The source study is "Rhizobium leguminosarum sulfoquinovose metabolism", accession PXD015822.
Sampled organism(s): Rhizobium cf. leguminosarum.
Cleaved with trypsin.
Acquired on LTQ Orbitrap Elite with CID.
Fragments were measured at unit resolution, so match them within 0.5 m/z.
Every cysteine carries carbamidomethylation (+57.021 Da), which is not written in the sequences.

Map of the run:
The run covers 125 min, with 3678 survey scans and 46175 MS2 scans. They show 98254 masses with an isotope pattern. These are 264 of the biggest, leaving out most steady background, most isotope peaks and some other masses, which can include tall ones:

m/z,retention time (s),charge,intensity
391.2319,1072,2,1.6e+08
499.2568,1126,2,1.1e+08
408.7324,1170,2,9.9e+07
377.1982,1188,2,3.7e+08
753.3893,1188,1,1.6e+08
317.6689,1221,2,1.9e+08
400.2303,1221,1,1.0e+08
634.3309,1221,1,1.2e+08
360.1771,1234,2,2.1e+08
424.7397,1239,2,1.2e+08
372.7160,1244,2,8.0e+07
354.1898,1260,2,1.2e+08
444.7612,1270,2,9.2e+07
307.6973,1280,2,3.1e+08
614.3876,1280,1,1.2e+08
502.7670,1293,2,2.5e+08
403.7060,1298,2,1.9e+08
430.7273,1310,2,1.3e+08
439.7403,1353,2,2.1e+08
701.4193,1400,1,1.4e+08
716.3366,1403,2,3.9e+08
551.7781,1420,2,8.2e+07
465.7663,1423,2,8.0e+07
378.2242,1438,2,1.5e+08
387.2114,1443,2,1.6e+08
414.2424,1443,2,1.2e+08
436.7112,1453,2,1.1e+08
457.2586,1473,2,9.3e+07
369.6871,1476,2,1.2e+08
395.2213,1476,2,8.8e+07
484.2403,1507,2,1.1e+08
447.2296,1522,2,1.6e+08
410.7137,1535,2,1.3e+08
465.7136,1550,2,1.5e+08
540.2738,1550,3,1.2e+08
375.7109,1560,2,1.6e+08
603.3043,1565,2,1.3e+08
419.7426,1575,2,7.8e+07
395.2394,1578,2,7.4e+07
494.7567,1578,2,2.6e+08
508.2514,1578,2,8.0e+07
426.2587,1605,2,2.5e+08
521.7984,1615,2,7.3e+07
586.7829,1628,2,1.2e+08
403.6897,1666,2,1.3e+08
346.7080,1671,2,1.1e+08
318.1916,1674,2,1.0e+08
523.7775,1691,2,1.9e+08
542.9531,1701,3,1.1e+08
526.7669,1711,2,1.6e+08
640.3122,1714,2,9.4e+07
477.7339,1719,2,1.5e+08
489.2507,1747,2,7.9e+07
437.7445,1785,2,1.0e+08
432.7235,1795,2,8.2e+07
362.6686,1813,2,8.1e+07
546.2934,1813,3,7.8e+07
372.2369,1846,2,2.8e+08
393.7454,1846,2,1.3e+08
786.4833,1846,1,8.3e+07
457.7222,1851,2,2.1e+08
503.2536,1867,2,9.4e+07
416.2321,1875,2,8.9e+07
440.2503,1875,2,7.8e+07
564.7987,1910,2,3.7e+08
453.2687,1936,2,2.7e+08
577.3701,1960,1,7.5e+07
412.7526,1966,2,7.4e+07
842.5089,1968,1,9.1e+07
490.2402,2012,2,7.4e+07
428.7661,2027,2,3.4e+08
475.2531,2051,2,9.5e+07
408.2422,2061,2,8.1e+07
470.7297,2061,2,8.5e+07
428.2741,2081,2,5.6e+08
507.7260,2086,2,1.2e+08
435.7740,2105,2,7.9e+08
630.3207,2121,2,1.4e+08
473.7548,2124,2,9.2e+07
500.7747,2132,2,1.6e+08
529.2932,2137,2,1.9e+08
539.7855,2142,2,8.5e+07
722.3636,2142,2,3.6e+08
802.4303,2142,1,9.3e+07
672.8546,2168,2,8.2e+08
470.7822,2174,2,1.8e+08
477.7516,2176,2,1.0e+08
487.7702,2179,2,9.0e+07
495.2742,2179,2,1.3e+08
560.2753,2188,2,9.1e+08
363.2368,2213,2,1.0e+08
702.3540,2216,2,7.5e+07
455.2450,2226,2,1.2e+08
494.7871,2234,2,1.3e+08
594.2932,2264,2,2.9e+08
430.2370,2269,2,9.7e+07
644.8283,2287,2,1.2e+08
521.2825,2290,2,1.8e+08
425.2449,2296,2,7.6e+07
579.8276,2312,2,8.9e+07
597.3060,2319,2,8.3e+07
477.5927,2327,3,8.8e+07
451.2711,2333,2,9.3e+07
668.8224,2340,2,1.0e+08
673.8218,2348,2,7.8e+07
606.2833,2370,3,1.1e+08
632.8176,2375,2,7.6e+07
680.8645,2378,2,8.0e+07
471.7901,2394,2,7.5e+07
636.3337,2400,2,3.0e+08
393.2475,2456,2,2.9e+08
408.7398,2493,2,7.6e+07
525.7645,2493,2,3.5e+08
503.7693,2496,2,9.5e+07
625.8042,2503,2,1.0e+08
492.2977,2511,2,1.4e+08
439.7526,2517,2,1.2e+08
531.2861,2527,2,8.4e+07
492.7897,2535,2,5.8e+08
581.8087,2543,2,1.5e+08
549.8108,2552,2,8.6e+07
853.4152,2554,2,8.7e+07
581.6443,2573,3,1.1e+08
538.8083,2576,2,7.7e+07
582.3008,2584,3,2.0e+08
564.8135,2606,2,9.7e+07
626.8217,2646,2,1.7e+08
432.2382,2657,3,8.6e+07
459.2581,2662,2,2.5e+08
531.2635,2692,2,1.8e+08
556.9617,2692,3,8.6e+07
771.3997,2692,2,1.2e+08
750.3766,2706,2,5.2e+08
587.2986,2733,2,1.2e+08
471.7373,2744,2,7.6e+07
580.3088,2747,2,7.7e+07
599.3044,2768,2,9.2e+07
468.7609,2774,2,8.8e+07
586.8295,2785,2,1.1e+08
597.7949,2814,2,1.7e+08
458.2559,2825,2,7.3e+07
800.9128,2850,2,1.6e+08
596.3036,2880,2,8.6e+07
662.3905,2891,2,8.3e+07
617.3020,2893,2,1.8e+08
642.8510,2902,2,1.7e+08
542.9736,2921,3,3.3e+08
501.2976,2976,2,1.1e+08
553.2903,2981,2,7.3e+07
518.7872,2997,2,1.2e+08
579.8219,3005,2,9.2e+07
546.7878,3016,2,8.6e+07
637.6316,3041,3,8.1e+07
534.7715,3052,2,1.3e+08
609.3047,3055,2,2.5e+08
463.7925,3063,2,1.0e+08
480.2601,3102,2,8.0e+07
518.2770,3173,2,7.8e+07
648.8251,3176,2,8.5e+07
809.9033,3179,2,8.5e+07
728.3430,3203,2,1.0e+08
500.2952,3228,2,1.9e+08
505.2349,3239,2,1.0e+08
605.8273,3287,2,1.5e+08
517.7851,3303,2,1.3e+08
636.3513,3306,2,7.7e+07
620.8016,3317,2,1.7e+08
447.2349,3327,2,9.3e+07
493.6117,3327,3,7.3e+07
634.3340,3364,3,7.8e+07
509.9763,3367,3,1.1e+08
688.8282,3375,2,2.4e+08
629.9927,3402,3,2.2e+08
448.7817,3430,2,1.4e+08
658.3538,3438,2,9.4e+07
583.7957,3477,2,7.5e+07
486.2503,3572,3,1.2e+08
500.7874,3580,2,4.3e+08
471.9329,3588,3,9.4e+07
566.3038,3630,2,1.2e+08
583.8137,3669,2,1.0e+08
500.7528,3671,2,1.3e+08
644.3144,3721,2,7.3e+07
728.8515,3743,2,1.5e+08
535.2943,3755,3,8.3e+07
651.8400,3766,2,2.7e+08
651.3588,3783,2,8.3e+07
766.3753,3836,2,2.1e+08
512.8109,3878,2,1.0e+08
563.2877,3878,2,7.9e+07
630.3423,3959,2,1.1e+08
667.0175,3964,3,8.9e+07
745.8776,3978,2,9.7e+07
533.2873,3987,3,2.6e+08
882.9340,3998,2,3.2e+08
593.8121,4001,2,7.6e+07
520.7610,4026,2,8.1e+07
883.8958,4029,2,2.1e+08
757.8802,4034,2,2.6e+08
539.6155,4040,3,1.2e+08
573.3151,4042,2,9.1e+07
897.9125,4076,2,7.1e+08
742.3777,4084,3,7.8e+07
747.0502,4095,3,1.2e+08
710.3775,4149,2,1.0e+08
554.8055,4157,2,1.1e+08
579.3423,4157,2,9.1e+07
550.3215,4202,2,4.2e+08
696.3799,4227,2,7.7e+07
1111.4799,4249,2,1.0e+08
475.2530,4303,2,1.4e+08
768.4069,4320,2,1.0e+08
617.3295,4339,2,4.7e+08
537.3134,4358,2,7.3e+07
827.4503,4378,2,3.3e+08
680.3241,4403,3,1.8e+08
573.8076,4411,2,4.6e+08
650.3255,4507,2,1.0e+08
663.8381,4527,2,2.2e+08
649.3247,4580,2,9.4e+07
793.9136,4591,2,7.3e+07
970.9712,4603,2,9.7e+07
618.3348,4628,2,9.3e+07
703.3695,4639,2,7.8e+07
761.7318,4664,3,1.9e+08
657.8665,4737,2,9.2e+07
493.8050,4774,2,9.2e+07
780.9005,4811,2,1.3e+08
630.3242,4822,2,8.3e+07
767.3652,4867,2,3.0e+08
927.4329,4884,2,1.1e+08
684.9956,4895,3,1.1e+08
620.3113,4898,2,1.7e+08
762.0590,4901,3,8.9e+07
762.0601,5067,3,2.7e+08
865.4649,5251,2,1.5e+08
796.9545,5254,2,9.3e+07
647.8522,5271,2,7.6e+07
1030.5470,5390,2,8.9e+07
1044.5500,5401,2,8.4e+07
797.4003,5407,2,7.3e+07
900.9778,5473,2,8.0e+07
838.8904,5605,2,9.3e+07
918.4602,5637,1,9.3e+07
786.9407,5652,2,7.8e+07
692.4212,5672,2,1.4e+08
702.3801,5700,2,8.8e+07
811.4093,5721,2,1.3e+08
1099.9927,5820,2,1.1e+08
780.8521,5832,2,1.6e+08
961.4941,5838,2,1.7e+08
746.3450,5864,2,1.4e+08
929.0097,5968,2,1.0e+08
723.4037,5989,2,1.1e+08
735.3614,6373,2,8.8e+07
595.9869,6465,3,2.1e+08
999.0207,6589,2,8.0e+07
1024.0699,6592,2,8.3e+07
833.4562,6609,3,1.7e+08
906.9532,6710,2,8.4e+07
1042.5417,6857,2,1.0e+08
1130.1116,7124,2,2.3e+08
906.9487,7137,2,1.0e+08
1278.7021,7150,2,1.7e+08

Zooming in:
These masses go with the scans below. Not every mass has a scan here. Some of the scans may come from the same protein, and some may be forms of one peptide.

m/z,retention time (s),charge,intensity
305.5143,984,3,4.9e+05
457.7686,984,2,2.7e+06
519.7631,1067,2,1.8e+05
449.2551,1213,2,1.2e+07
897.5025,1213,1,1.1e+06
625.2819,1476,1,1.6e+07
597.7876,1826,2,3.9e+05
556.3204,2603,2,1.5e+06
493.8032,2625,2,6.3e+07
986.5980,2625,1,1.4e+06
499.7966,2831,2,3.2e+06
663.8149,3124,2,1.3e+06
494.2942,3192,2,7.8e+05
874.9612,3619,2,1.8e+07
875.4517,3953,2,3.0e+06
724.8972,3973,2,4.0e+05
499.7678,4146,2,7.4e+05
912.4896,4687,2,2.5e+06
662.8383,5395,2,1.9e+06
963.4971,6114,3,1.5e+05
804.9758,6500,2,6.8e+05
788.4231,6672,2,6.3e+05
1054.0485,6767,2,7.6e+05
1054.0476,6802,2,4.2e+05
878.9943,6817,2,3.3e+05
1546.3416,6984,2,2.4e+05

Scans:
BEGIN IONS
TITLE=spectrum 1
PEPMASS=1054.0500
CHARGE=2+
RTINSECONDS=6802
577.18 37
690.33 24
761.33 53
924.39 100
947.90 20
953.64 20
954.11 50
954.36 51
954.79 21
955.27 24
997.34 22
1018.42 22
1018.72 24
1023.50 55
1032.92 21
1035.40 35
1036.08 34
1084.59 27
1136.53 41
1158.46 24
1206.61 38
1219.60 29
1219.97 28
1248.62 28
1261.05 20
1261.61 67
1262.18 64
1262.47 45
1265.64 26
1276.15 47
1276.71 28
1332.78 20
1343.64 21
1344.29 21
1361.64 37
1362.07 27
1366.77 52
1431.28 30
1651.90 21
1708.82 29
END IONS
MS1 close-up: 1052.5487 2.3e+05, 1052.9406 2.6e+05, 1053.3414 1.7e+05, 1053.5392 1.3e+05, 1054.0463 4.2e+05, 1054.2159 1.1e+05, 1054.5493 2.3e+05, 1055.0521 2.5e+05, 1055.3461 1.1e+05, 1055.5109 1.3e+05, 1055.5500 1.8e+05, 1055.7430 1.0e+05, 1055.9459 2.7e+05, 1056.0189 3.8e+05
Sequence: LVSVGGDITEIVYALGEESR (0.99)
Ions assigned: {"y5": 577.18, "y6": 690.33, "y7": 761.33, "y8": 924.39, "y18++": 947.90, "y9": 1023.50, "b11": 1084.59, "y10": 1136.53, "y11-NH3": 1248.62, "y11": 1265.64, "y12": 1366.77, "y15": 1651.90, "y16": 1708.82}

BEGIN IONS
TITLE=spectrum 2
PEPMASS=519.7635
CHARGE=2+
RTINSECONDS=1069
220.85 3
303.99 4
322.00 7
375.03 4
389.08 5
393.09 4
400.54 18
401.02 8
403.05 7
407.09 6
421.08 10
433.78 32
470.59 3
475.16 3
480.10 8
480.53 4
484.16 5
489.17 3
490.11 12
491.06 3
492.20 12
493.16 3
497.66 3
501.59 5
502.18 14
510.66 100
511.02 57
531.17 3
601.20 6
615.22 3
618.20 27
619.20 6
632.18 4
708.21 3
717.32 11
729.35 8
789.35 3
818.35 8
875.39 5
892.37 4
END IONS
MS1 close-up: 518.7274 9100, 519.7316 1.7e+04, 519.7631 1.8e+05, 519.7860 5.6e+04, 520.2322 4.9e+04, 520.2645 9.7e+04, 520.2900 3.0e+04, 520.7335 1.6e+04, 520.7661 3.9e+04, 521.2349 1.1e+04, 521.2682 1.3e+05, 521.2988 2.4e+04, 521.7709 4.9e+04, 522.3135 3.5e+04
Sequence: YGTVQTGAGGK (0.99)
Ions assigned: {"b2": 220.85, "b3-H2O": 303.99, "b3": 322.00, "y5": 389.08, "a4": 393.09, "y9-H2O++": 400.54, "b4-H2O": 403.05, "b4": 421.08, "y6": 490.11, "y6 isotope": 491.06, "precursor-H2O++": 510.66, "b5-H2O": 531.17, "y7-NH3": 601.20, "y7": 618.20, "y7 isotope": 619.20, "b6-H2O": 632.18, "y8": 717.32, "y10": 875.39, "b10": 892.37}

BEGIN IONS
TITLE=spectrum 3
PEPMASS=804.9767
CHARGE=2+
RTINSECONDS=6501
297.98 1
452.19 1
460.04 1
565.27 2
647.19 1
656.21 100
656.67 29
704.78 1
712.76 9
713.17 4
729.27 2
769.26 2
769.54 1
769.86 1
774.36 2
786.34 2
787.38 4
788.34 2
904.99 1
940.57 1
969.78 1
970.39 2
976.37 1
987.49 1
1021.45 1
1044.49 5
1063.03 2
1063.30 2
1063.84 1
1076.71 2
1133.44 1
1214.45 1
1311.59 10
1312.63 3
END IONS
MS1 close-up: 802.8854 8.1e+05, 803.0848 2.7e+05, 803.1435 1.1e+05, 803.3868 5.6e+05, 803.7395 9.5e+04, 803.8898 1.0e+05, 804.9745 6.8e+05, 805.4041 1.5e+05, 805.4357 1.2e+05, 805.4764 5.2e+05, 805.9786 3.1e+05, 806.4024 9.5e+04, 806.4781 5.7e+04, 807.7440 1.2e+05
Sequence: LAIPGLGNVWQLSLK (0.99)
Ions assigned: {"y12++": 656.21, "y13++": 712.76, "y6": 774.36, "b10": 1021.45, "y9": 1044.49, "y12": 1311.59, "y12 isotope": 1312.63}

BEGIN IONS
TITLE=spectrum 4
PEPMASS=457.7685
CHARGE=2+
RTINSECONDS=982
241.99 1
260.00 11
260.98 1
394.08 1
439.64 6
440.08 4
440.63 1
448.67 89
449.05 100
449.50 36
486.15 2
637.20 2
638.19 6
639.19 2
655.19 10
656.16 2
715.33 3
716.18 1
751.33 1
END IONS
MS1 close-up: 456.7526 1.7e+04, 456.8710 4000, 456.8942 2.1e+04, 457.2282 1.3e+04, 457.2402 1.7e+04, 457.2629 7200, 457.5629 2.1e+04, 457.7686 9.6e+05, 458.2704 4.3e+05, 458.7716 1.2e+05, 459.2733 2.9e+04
Sequence: QATKPEIK (0.99)
Ions assigned: {"y2": 260.00, "precursor-H2O++": 449.05, "b6-H2O": 637.20, "b6-NH3": 638.19, "b6-NH3 isotope": 639.19, "b6": 655.19, "b6 isotope": 656.16, "y6": 715.33, "y6 isotope": 716.18}

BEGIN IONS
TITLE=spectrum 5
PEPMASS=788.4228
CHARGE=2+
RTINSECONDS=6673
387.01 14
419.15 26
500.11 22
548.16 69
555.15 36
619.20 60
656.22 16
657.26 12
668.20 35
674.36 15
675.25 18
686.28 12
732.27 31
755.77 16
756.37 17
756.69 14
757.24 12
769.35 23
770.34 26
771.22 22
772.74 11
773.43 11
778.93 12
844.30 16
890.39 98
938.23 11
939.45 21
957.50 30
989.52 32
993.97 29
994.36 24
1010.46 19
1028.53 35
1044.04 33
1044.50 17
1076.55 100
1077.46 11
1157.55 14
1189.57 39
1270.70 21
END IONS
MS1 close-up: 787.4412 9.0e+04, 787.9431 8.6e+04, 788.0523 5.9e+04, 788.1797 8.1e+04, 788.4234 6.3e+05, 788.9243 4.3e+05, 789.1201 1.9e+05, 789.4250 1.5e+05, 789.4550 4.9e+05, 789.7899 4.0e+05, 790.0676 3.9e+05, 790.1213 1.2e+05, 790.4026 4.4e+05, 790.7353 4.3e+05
Sequence: DSALISVTGLAELMR (0.99)
Ions assigned: {"b4": 387.01, "y3": 419.15, "b5": 500.11, "y4": 548.16, "y5": 619.20, "b7-H2O": 668.20, "b7": 686.28, "y6": 732.27, "b8-H2O": 769.35, "b9": 844.30, "y8": 890.39, "b10-H2O": 939.45, "b10": 957.50, "y9": 989.52, "b11-H2O": 1010.46, "b11": 1028.53, "y10": 1076.55, "y10 isotope": 1077.46, "b12": 1157.55, "y11": 1189.57, "b13": 1270.70}

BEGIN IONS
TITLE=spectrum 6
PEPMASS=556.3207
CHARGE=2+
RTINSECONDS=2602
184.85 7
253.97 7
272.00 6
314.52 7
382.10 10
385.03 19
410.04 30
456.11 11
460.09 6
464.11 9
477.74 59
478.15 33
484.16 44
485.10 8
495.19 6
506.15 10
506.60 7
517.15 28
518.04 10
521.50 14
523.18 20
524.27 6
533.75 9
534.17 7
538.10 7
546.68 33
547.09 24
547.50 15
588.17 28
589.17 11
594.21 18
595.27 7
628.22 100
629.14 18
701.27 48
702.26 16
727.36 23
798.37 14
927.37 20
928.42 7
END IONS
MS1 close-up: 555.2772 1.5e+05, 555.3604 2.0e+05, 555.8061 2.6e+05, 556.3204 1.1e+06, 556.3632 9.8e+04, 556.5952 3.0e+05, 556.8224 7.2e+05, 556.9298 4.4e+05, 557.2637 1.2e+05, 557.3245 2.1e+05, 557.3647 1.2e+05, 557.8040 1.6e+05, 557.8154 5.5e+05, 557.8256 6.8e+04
Sequence: LAEAVPEIAAK (0.90)
Ions assigned: {"y3-NH3": 272.00, "y6++": 314.52, "b4": 385.03, "y9++": 464.11, "b5": 484.16, "b5 isotope": 485.10, "precursor-H2O++": 547.09, "y6": 628.22, "y6 isotope": 629.14, "y7": 727.36, "y8": 798.37, "y9": 927.37, "y9 isotope": 928.42}

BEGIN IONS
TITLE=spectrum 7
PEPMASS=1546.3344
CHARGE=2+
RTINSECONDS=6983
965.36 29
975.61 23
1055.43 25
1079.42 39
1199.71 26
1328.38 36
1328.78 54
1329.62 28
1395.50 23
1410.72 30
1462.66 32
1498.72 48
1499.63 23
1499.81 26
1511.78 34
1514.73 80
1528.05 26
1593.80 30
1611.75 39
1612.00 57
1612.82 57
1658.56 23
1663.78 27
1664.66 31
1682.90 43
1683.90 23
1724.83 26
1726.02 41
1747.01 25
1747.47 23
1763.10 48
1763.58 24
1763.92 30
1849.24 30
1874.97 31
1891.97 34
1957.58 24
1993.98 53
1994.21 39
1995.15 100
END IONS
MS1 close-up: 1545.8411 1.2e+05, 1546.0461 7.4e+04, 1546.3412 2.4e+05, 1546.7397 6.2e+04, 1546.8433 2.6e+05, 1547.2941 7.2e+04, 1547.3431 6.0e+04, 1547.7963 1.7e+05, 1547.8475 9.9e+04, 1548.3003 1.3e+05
Sequence: ALSPEGILAMDPTAIIAVEGSGPQEALTVLK (0.90)
Ions assigned: {"b10-H2O": 965.36, "y10": 1055.43, "y12": 1199.71, "y13": 1328.78, "y13 isotope": 1329.62, "b15-H2O": 1462.66, "y15": 1498.72, "y15 isotope": 1499.63, "b16": 1593.80, "y16": 1612.00, "y16 isotope": 1612.82, "b17": 1664.66, "y17": 1724.83, "b19-H2O": 1874.97, "y20": 1993.98}

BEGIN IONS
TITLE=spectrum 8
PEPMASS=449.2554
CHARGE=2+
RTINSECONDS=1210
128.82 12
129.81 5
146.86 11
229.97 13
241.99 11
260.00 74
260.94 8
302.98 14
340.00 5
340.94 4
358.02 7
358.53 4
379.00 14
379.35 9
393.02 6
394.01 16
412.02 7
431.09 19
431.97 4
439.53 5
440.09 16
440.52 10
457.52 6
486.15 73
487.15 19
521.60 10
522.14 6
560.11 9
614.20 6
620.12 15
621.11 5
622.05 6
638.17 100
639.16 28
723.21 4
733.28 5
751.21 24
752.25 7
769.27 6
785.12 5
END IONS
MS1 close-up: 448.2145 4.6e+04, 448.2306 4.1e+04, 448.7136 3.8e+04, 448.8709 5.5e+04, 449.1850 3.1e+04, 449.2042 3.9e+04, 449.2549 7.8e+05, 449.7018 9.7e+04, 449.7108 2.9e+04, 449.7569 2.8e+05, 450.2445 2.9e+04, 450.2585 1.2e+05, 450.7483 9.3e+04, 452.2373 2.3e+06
Sequence: (-17.03)-QATKPEIK (0.98)
Ions assigned: {"y1": 146.86, "y2-H2O": 241.99, "y2": 260.00, "y6++": 358.02, "b4-H2O": 394.01, "b4": 412.02, "precursor-H2O++": 440.09, "y4": 486.15, "y4 isotope": 487.15, "y5": 614.20, "b6-H2O": 620.12, "b6": 638.17, "b6 isotope": 639.16, "a7": 723.21, "b7-H2O": 733.28, "b7": 751.21, "b7 isotope": 752.25, "y7-NH3": 769.27}

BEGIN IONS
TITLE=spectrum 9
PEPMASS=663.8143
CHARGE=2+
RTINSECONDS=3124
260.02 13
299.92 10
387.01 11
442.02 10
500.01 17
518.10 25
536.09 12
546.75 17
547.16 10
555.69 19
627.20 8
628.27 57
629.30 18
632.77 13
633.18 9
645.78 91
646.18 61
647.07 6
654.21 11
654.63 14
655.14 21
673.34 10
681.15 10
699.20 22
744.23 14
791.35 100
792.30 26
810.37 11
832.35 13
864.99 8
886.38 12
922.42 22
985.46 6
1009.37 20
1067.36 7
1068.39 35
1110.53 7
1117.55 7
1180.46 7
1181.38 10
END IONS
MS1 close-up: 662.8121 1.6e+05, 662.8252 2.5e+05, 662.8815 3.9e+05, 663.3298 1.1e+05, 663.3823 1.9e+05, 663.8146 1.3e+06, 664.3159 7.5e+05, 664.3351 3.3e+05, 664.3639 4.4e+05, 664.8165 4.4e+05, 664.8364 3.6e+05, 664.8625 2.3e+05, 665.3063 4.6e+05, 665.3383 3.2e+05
Sequence: DTTSMYPEAALK (0.99)
Ions assigned: {"y2": 260.02, "b4-H2O": 387.01, "b5-H2O": 518.10, "b5": 536.09, "y10-H2O++": 546.75, "y10++": 555.69, "y6": 628.27, "y6 isotope": 629.30, "precursor-H2O++": 654.63, "b6-H2O": 681.15, "b6": 699.20, "y7": 791.35, "y7 isotope": 792.30, "y8": 922.42, "y9": 1009.37, "b10": 1067.36, "y10": 1110.53, "b11": 1180.46}

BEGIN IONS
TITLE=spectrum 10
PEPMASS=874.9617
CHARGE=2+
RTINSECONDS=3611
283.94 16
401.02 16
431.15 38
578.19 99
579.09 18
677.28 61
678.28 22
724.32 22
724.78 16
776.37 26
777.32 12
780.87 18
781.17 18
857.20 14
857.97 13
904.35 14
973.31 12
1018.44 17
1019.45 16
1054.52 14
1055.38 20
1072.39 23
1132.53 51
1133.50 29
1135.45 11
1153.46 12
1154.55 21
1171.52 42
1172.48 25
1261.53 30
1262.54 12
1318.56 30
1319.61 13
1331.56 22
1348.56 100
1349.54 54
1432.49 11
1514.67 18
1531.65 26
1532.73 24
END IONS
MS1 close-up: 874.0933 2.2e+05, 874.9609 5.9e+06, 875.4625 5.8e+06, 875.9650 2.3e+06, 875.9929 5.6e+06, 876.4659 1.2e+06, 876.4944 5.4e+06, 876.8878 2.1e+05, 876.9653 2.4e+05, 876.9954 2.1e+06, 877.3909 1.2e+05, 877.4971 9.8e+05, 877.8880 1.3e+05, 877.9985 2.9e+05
Sequence: STLVSENNQVVFNVAK (0.99)
Ions assigned: {"b3-H2O": 283.94, "b4": 401.02, "y4": 431.15, "y5": 578.19, "y5 isotope": 579.09, "y6": 677.28, "y6 isotope": 678.28, "y13++": 724.32, "y7": 776.37, "y7 isotope": 777.32, "y14++": 780.87, "y8": 904.35, "b9": 973.31, "y9": 1018.44, "b10-NH3": 1055.38, "b10": 1072.39, "y10": 1132.53, "y10 isotope": 1133.50, "b11-H2O": 1153.46, "b11-NH3": 1154.55, "b11": 1171.52, "b11 isotope": 1172.48, "y11": 1261.53, "y11 isotope": 1262.54, "b12": 1318.56, "b12 isotope": 1319.61, "y12-NH3": 1331.56, "y12": 1348.56, "y12 isotope": 1349.54, "b13": 1432.49, "b14-NH3": 1514.67, "b14": 1531.65, "b14 isotope": 1532.73}

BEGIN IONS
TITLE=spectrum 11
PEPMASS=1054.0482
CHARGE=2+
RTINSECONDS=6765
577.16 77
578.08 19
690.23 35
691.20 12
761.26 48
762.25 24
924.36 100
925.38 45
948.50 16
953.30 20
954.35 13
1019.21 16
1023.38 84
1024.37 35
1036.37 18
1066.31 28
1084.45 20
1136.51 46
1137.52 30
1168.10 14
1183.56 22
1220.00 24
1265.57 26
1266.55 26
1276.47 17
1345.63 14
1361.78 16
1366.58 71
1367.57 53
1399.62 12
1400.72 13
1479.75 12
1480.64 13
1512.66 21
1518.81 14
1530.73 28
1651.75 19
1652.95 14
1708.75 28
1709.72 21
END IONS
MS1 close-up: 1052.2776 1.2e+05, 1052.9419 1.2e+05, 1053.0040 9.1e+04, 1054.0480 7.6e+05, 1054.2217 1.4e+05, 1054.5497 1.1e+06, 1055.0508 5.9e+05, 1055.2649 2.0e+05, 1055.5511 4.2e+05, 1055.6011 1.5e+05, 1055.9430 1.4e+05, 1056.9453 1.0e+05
The same precursor as scan 1. Recurring here: that scan's y7, y8, y9, y10, y11, y12, y15 and y16.
Sequence: LVSVGGDITEIVYALGEESR (0.99)
Ions assigned: {"y5": 577.16, "y5 isotope": 578.08, "y6": 690.23, "y6 isotope": 691.20, "y7": 761.26, "y7 isotope": 762.25, "y8": 924.36, "y8 isotope": 925.38, "y9": 1023.38, "y9 isotope": 1024.37, "b11": 1084.45, "y10": 1136.51, "y10 isotope": 1137.52, "b12": 1183.56, "y11": 1265.57, "y11 isotope": 1266.55, "y12": 1366.58, "y12 isotope": 1367.57, "b14-H2O": 1399.62, "y13": 1479.75, "y13 isotope": 1480.64, "b15-H2O": 1512.66, "b15": 1530.73, "y15": 1651.75, "y15 isotope": 1652.95, "y16": 1708.75, "y16 isotope": 1709.72}

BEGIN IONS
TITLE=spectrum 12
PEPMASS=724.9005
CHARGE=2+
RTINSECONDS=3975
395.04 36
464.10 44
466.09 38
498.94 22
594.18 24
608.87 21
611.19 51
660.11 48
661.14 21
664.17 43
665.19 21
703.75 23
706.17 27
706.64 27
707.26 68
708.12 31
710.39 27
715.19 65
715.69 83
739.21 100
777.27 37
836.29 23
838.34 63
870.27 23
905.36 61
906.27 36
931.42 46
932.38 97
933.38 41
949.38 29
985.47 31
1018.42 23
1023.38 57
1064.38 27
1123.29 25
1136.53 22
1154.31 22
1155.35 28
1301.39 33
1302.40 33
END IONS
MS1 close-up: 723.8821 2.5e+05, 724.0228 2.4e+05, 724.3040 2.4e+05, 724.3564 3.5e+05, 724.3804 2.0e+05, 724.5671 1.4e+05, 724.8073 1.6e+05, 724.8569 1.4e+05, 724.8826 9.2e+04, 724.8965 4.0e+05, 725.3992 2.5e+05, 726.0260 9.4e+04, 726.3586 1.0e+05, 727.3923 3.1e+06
Sequence: LAGAINAVGAFPGYK (0.99)
Ions assigned: {"y4": 464.10, "b7-NH3 or y5-NH3": 594.18, "y5 or b7": 611.19, "y6-H2O": 664.17, "b8": 710.39, "precursor-H2O++": 715.69, "y7": 739.21, "y8": 838.34, "b11": 985.47, "y10": 1023.38, "b12-H2O": 1064.38, "y11": 1136.53}

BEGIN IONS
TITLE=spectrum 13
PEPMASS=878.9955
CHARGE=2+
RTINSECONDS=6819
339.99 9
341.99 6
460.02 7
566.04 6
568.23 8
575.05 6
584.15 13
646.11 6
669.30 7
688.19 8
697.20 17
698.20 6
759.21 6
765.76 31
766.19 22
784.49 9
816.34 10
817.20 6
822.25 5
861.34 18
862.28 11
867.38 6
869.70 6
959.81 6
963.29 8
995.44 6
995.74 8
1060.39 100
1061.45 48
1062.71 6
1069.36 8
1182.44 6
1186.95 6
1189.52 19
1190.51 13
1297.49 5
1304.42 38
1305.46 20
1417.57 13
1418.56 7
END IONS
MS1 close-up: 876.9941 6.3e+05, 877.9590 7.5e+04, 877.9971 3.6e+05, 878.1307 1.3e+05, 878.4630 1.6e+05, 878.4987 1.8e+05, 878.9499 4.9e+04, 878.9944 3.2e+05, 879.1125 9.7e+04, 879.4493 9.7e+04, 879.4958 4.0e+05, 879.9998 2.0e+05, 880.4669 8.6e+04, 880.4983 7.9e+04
Sequence: ILLLDEPFGALDALTR (0.99)
Ions assigned: {"b3": 339.99, "y4": 460.02, "b5": 568.23, "y5": 575.05, "a6": 669.30, "y6": 688.19, "b6": 697.20, "b6 isotope": 698.20, "y7": 759.21, "y14++": 765.76, "y8": 816.34, "y8 isotope": 817.20, "y15++": 822.25, "y9": 963.29, "y10": 1060.39, "y10 isotope": 1061.45, "b10": 1069.36, "b11": 1182.44, "y11": 1189.52, "y11 isotope": 1190.51, "b12": 1297.49, "y12": 1304.42, "y12 isotope": 1305.46, "y13": 1417.57, "y13 isotope": 1418.56}

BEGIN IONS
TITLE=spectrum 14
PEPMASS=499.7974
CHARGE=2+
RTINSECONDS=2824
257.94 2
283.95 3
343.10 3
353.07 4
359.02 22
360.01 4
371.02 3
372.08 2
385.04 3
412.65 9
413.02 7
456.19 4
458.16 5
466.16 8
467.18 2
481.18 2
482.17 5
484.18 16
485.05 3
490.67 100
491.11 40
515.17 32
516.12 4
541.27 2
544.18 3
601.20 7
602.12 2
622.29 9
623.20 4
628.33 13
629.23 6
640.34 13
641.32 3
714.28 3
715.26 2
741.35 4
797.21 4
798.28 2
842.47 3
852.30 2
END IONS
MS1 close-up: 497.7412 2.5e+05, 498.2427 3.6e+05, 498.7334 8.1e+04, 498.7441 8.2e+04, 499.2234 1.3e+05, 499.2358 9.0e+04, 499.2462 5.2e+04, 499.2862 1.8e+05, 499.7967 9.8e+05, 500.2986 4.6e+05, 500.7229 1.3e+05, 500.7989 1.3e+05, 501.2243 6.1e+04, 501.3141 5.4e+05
Sequence: VGTLLGVPDK (0.99)
Ions assigned: {"a4": 343.10, "b4-H2O": 353.07, "y3": 359.02, "y3 isotope": 360.01, "y8-H2O++": 412.65, "a5": 456.19, "y4": 458.16, "b5-H2O": 466.16, "b5": 484.18, "b5 isotope": 485.05, "precursor-H2O++": 490.67, "y5": 515.17, "y5 isotope": 516.12, "b6": 541.27, "b7-H2O": 622.29, "b7-H2O isotope": 623.20, "y6": 628.33, "y6 isotope": 629.23, "b7": 640.34, "b7 isotope": 641.32, "y7": 741.35, "y8": 842.47, "b9": 852.30}

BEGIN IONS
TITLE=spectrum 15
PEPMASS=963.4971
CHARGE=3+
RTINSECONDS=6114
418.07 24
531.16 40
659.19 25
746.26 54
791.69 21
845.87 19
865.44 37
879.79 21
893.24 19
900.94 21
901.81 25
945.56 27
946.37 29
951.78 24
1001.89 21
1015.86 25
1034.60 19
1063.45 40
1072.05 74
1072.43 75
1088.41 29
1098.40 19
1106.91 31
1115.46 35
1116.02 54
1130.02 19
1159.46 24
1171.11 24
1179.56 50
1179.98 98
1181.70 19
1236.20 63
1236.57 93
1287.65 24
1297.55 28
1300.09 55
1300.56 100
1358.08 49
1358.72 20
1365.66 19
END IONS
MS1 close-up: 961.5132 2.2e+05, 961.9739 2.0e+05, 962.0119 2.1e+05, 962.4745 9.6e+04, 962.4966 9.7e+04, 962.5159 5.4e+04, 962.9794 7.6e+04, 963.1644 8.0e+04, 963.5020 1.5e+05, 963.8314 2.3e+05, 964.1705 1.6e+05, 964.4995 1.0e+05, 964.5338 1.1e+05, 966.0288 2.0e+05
Sequence: IGQFLATRPDVVGVEFANDLSQLQDR (0.99)
Ions assigned: {"y3": 418.07, "y4": 531.16, "y5": 659.19, "y6": 746.26, "b15++": 791.69, "y15++": 845.87, "b16++": 865.44, "b17++": 900.94, "y18++": 1001.89, "b19++": 1015.86, "b20++": 1072.43, "y9": 1088.41, "b21++": 1116.02, "y20++": 1130.02, "y10": 1159.46, "b22++": 1179.98, "b23++": 1236.57, "b12": 1297.55, "b24++": 1300.56, "b25++": 1358.08}

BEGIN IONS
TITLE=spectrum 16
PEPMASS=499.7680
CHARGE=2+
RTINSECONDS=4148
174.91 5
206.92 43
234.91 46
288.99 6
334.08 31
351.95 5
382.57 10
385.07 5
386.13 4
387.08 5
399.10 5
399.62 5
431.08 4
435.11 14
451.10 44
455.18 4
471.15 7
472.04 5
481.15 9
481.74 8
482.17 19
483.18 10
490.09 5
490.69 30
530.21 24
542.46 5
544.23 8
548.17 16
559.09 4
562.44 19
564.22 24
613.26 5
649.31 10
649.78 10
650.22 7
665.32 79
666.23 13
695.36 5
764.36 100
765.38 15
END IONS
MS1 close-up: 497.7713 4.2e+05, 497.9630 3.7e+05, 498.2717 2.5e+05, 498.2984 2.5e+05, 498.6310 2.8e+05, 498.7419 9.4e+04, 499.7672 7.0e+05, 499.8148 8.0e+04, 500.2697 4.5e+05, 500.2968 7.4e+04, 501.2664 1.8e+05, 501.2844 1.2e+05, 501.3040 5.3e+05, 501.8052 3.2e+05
Sequence: SFVTIFER (0.99)
Ions assigned: {"y1": 174.91, "a2": 206.92, "b2": 234.91, "b3": 334.08, "y6++": 382.57, "b4": 435.11, "y3": 451.10, "precursor-H2O++": 490.69, "b5-H2O": 530.21, "b5": 548.17, "y4": 564.22, "y5": 665.32, "y5 isotope": 666.23, "b6": 695.36, "y6": 764.36, "y6 isotope": 765.38}

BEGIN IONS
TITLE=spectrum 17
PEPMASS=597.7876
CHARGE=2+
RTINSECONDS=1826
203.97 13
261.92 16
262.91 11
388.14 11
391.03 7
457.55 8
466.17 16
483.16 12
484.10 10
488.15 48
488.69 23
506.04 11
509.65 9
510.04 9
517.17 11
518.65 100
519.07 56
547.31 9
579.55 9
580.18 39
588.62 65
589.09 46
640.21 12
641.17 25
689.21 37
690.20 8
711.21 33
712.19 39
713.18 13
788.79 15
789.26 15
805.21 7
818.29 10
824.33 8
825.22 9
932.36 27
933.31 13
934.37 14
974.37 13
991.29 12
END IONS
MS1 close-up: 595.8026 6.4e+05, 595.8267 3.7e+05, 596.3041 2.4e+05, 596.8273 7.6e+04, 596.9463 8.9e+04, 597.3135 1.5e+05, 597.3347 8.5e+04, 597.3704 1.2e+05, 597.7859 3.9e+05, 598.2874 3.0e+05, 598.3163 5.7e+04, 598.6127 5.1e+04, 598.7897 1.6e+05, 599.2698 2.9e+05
Sequence: FDNETAEAIGK (0.99)
Ions assigned: {"y2": 203.97, "y4": 388.14, "y9-H2O++": 457.55, "b4-H2O": 488.15, "b4": 506.04, "y5": 517.17, "precursor-H2O++": 588.62, "y7": 689.21, "y7 isotope": 690.20, "b7-H2O": 789.26, "y8": 818.29, "y9": 932.36, "y9 isotope": 933.31, "b9-NH3": 974.37, "b9": 991.29}

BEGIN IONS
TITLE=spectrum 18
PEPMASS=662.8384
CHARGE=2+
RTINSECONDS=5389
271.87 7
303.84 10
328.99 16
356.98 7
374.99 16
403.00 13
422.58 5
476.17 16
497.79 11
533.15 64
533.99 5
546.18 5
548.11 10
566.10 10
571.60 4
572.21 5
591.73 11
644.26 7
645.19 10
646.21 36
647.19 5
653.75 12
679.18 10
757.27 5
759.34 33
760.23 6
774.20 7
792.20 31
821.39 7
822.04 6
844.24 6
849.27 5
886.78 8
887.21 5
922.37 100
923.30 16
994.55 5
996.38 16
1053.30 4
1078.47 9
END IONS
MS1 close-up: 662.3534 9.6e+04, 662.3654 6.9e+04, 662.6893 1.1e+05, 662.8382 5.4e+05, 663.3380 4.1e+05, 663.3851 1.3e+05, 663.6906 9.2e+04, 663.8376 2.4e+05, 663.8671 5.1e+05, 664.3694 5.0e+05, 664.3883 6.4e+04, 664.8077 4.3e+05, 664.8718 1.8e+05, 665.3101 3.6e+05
Sequence: MDGVYLLGFGPR (0.99)
Ions assigned: {"b3": 303.84, "y3": 328.99, "a4": 374.99, "b4": 403.00, "y4": 476.17, "y5": 533.15, "y5 isotope": 533.99, "b5-H2O": 548.11, "b5": 566.10, "y6": 646.21, "y6 isotope": 647.19, "precursor-H2O++": 653.75, "b6": 679.18, "y7": 759.34, "y7 isotope": 760.23, "b7-H2O": 774.20, "b7": 792.20, "b8": 849.27, "y8": 922.37, "y8 isotope": 923.30, "b9": 996.38, "b10": 1053.30, "y10": 1078.47}

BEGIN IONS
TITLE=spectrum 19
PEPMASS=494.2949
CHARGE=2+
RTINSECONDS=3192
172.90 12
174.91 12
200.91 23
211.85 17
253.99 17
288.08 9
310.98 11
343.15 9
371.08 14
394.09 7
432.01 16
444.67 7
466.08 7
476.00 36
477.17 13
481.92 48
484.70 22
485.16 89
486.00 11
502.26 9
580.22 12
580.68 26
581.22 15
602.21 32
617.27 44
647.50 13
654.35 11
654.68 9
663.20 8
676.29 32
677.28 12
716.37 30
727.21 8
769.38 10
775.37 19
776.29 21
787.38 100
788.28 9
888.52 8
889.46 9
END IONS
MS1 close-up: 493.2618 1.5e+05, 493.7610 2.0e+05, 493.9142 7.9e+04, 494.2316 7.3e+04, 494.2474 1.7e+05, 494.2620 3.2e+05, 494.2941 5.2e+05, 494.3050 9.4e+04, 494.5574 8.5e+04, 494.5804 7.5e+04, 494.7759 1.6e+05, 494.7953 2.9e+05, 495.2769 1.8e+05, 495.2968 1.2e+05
Sequence: VTAVN(+0.98)TLLR (0.99)
Ions assigned: {"y1": 174.91, "b2": 200.91, "b3-H2O": 253.99, "y2": 288.08, "a4": 343.15, "b4": 371.08, "y7++": 394.09, "y8++": 444.67, "precursor-H2O++": 485.16, "y4": 502.26, "y5": 617.27, "y6": 716.37, "y7-H2O": 769.38, "y7": 787.38, "y7 isotope": 788.28, "y8": 888.52}

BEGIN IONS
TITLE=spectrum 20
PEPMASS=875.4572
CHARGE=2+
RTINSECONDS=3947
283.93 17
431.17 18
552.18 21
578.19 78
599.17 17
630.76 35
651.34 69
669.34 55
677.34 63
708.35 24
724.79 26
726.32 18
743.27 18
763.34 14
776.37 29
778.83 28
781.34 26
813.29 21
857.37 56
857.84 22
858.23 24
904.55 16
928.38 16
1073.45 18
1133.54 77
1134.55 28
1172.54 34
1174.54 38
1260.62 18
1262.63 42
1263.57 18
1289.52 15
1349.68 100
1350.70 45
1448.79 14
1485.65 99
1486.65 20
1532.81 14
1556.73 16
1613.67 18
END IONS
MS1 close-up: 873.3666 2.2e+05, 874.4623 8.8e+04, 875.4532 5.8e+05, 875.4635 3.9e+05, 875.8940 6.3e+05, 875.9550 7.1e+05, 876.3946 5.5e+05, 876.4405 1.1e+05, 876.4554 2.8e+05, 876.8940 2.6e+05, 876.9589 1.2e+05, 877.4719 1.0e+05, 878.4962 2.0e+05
Relative to scan 10, the neutral mass is about 0.99 Da heavier. The peaks in common include that scan's y4, y5, y6, y7, y8, y13++ and y14++.
Sequence: STLVSENN(+0.98)QVVFNVAK (0.50); else STLVSEN(+0.98)NQVVFNVAK (0.45)
Ions assigned (first sequence): {"y4": 431.17, "y5": 578.19, "b6-H2O": 599.17, "y6": 677.34, "y13++": 724.79, "y7": 776.37, "y14++": 781.34, "y8": 904.55, "b10": 1073.45, "y10": 1133.54, "y10 isotope": 1134.55, "b11": 1172.54, "y11": 1262.63, "y11 isotope": 1263.57, "y12": 1349.68, "y12 isotope": 1350.70, "y13": 1448.79, "b14": 1532.81}

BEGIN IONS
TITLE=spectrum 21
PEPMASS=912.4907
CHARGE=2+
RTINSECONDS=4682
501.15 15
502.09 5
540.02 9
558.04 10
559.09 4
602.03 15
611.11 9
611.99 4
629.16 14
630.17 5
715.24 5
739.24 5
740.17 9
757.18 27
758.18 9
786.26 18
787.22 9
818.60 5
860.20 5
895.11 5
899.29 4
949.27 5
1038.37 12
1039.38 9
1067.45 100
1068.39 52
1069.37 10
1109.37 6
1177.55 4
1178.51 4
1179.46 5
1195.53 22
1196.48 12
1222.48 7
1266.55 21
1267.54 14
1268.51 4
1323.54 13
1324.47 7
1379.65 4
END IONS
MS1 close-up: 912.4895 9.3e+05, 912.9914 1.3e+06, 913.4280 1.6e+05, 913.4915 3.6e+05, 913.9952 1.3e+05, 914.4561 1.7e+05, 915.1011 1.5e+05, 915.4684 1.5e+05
Sequence: SEDLLAQPAIALTPAGEK (0.99)
Ions assigned: {"y5": 501.15, "y5 isotope": 502.09, "b5-H2O": 540.02, "b5": 558.04, "b5 isotope": 559.09, "y6": 602.03, "b6-H2O": 611.11, "b6-H2O isotope": 611.99, "b6": 629.16, "b6 isotope": 630.17, "y7": 715.24, "b7-H2O": 739.24, "b7-NH3": 740.17, "b7": 757.18, "b7 isotope": 758.18, "y8": 786.26, "y8 isotope": 787.22, "y9": 899.29, "b10": 1038.37, "b10 isotope": 1039.38, "y11": 1067.45, "y11 isotope": 1068.39, "b11": 1109.37, "y12-H2O": 1177.55, "y12": 1195.53, "y12 isotope": 1196.48, "b12": 1222.48, "y13": 1266.55, "y13 isotope": 1267.54, "b13": 1323.54, "b13 isotope": 1324.47, "y14": 1379.65}

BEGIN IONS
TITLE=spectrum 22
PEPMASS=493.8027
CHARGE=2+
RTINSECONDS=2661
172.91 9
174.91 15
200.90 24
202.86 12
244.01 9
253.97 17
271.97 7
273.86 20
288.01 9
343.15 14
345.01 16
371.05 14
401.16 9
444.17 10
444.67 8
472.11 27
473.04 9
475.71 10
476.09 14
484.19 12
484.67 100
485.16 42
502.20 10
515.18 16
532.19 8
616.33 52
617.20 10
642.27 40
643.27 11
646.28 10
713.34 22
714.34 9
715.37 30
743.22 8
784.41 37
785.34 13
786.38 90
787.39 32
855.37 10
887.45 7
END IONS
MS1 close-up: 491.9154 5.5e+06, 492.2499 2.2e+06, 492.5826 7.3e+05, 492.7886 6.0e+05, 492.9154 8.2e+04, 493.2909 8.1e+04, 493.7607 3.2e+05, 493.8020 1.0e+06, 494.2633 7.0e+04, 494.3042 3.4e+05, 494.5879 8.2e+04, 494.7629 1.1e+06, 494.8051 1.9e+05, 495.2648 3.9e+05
Against scan 19, this peptide measures about 0.98 Da lighter. Recurring here: that scan's b2, b4, y1, y2 and y4.
Sequence: VTAVNTLLR (0.99)
Ions assigned: {"a2": 172.91, "y1": 174.91, "b2": 200.90, "a3": 244.01, "b3-H2O": 253.97, "b3": 271.97, "y2": 288.01, "b4": 371.05, "y3": 401.16, "y8++": 444.17, "precursor-H2O++": 484.67, "y4": 502.20, "y5": 616.33, "y5 isotope": 617.20, "y6": 715.37, "y7": 786.38, "y7 isotope": 787.39, "y8": 887.45}

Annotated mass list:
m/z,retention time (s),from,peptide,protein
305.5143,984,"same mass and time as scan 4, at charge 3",QATKPEIK,rplW
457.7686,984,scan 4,QATKPEIK,rplW
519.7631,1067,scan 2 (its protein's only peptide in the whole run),YGTVQTGAGGK,Reactive intermediate/imine deaminase (A0A154IPR9) (rests on one peptide)
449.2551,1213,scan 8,(-17.03)-QATKPEIK,rplW
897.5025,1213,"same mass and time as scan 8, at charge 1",(-17.03)-QATKPEIK,rplW
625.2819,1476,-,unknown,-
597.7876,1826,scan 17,FDNETAEAIGK,a variant or close relative of Ubiquinone biosynthesis protein (A0A7W9ZTX1)
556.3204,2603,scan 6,LAEAVPEIAAK,Ubiquinone biosynthesis protein (A0A7W9ZTX1)
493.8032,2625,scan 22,VTAVNTLLR,rplW
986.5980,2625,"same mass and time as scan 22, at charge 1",VTAVNTLLR,rplW
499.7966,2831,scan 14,VGTLLGVPDK,ABC transporter substrate-binding protein (A0A7Y2R9A4)
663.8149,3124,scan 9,DTTSMYPEAALK,ABC transporter substrate-binding protein (A0A7Y2R9A4)
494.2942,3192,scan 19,VTAVN(+0.98)TLLR,rplW
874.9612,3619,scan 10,STLVSENNQVVFNVAK,rplW
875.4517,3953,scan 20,STLVSENN(+0.98)QVVFNVAK (site uncertain),rplW
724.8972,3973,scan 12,LAGAINAVGAFPGYK,ABC transporter substrate-binding protein (A0A7Y2R9A4)
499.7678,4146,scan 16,SFVTIFER,Ubiquinone biosynthesis protein (A0A7W9ZTX1)
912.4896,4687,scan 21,SEDLLAQPAIALTPAGEK,ABC transporter substrate-binding protein (A0A7Y2R9A4)
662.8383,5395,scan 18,MDGVYLLGFGPR,ABC transporter substrate-binding protein (A0A7Y2R9A4)
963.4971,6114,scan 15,IGQFLATRPDVVGVEFANDLSQLQDR,Ubiquinone biosynthesis protein (A0A7W9ZTX1)
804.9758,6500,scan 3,LAIPGLGNVWQLSLK,ABC transporter permease (A0A179BVD3)
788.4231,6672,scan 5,DSALISVTGLAELMR,ABC transporter permease (A0A179BVD3)
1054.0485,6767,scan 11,LVSVGGDITEIVYALGEESR,ABC transporter substrate-binding protein (A0A7Y2R9A4)
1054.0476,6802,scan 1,LVSVGGDITEIVYALGEESR,ABC transporter substrate-binding protein (A0A7Y2R9A4)
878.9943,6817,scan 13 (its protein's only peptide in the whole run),ILLLDEPFGALDALTR,Nitrate ABC transporter ATP-binding protein (A0A154ICG9) (rests on one peptide)
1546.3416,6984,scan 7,ALSPEGILAMDPTAIIAVEGSGPQEALTVLK,ABC transporter substrate-binding protein (A0A7Y2R9A4) (or a close relative)

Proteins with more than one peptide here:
- Scans 1, 7, 9, 11, 12, 14, 18 and 21: 7 peptides of ABC transporter substrate-binding protein (HLI17_26315, A0A7Y2R9A4, Rhizobium laguerreae). These scans cover residues 54-73, 78-89, 98-128, 153-162, 218-232, 260-277 and 283-294 of its 309 residues. 1 of the peptides could also come from a close relative.
- Scans 3 and 5: 2 peptides of ABC transporter permease (A4U53_01790, A0A179BVD3, Rhizobium leguminosarum). These scans cover residues 159-188 of its 241 residues.
- Scans 4, 8, 10, 19, 20 and 22: 3 peptides of Large ribosomal subunit protein uL23 (rplW, B5ZYT7, Rhizobium leguminosarum). These scans cover residues 19-42 and 53-61 of its 97 residues.
- Scans 6, 15, 16 and 17: 4 peptides of Ubiquinone biosynthesis protein (GGE66_002605, A0A7W9ZTX1, Rhizobium leguminosarum) or of its close relatives.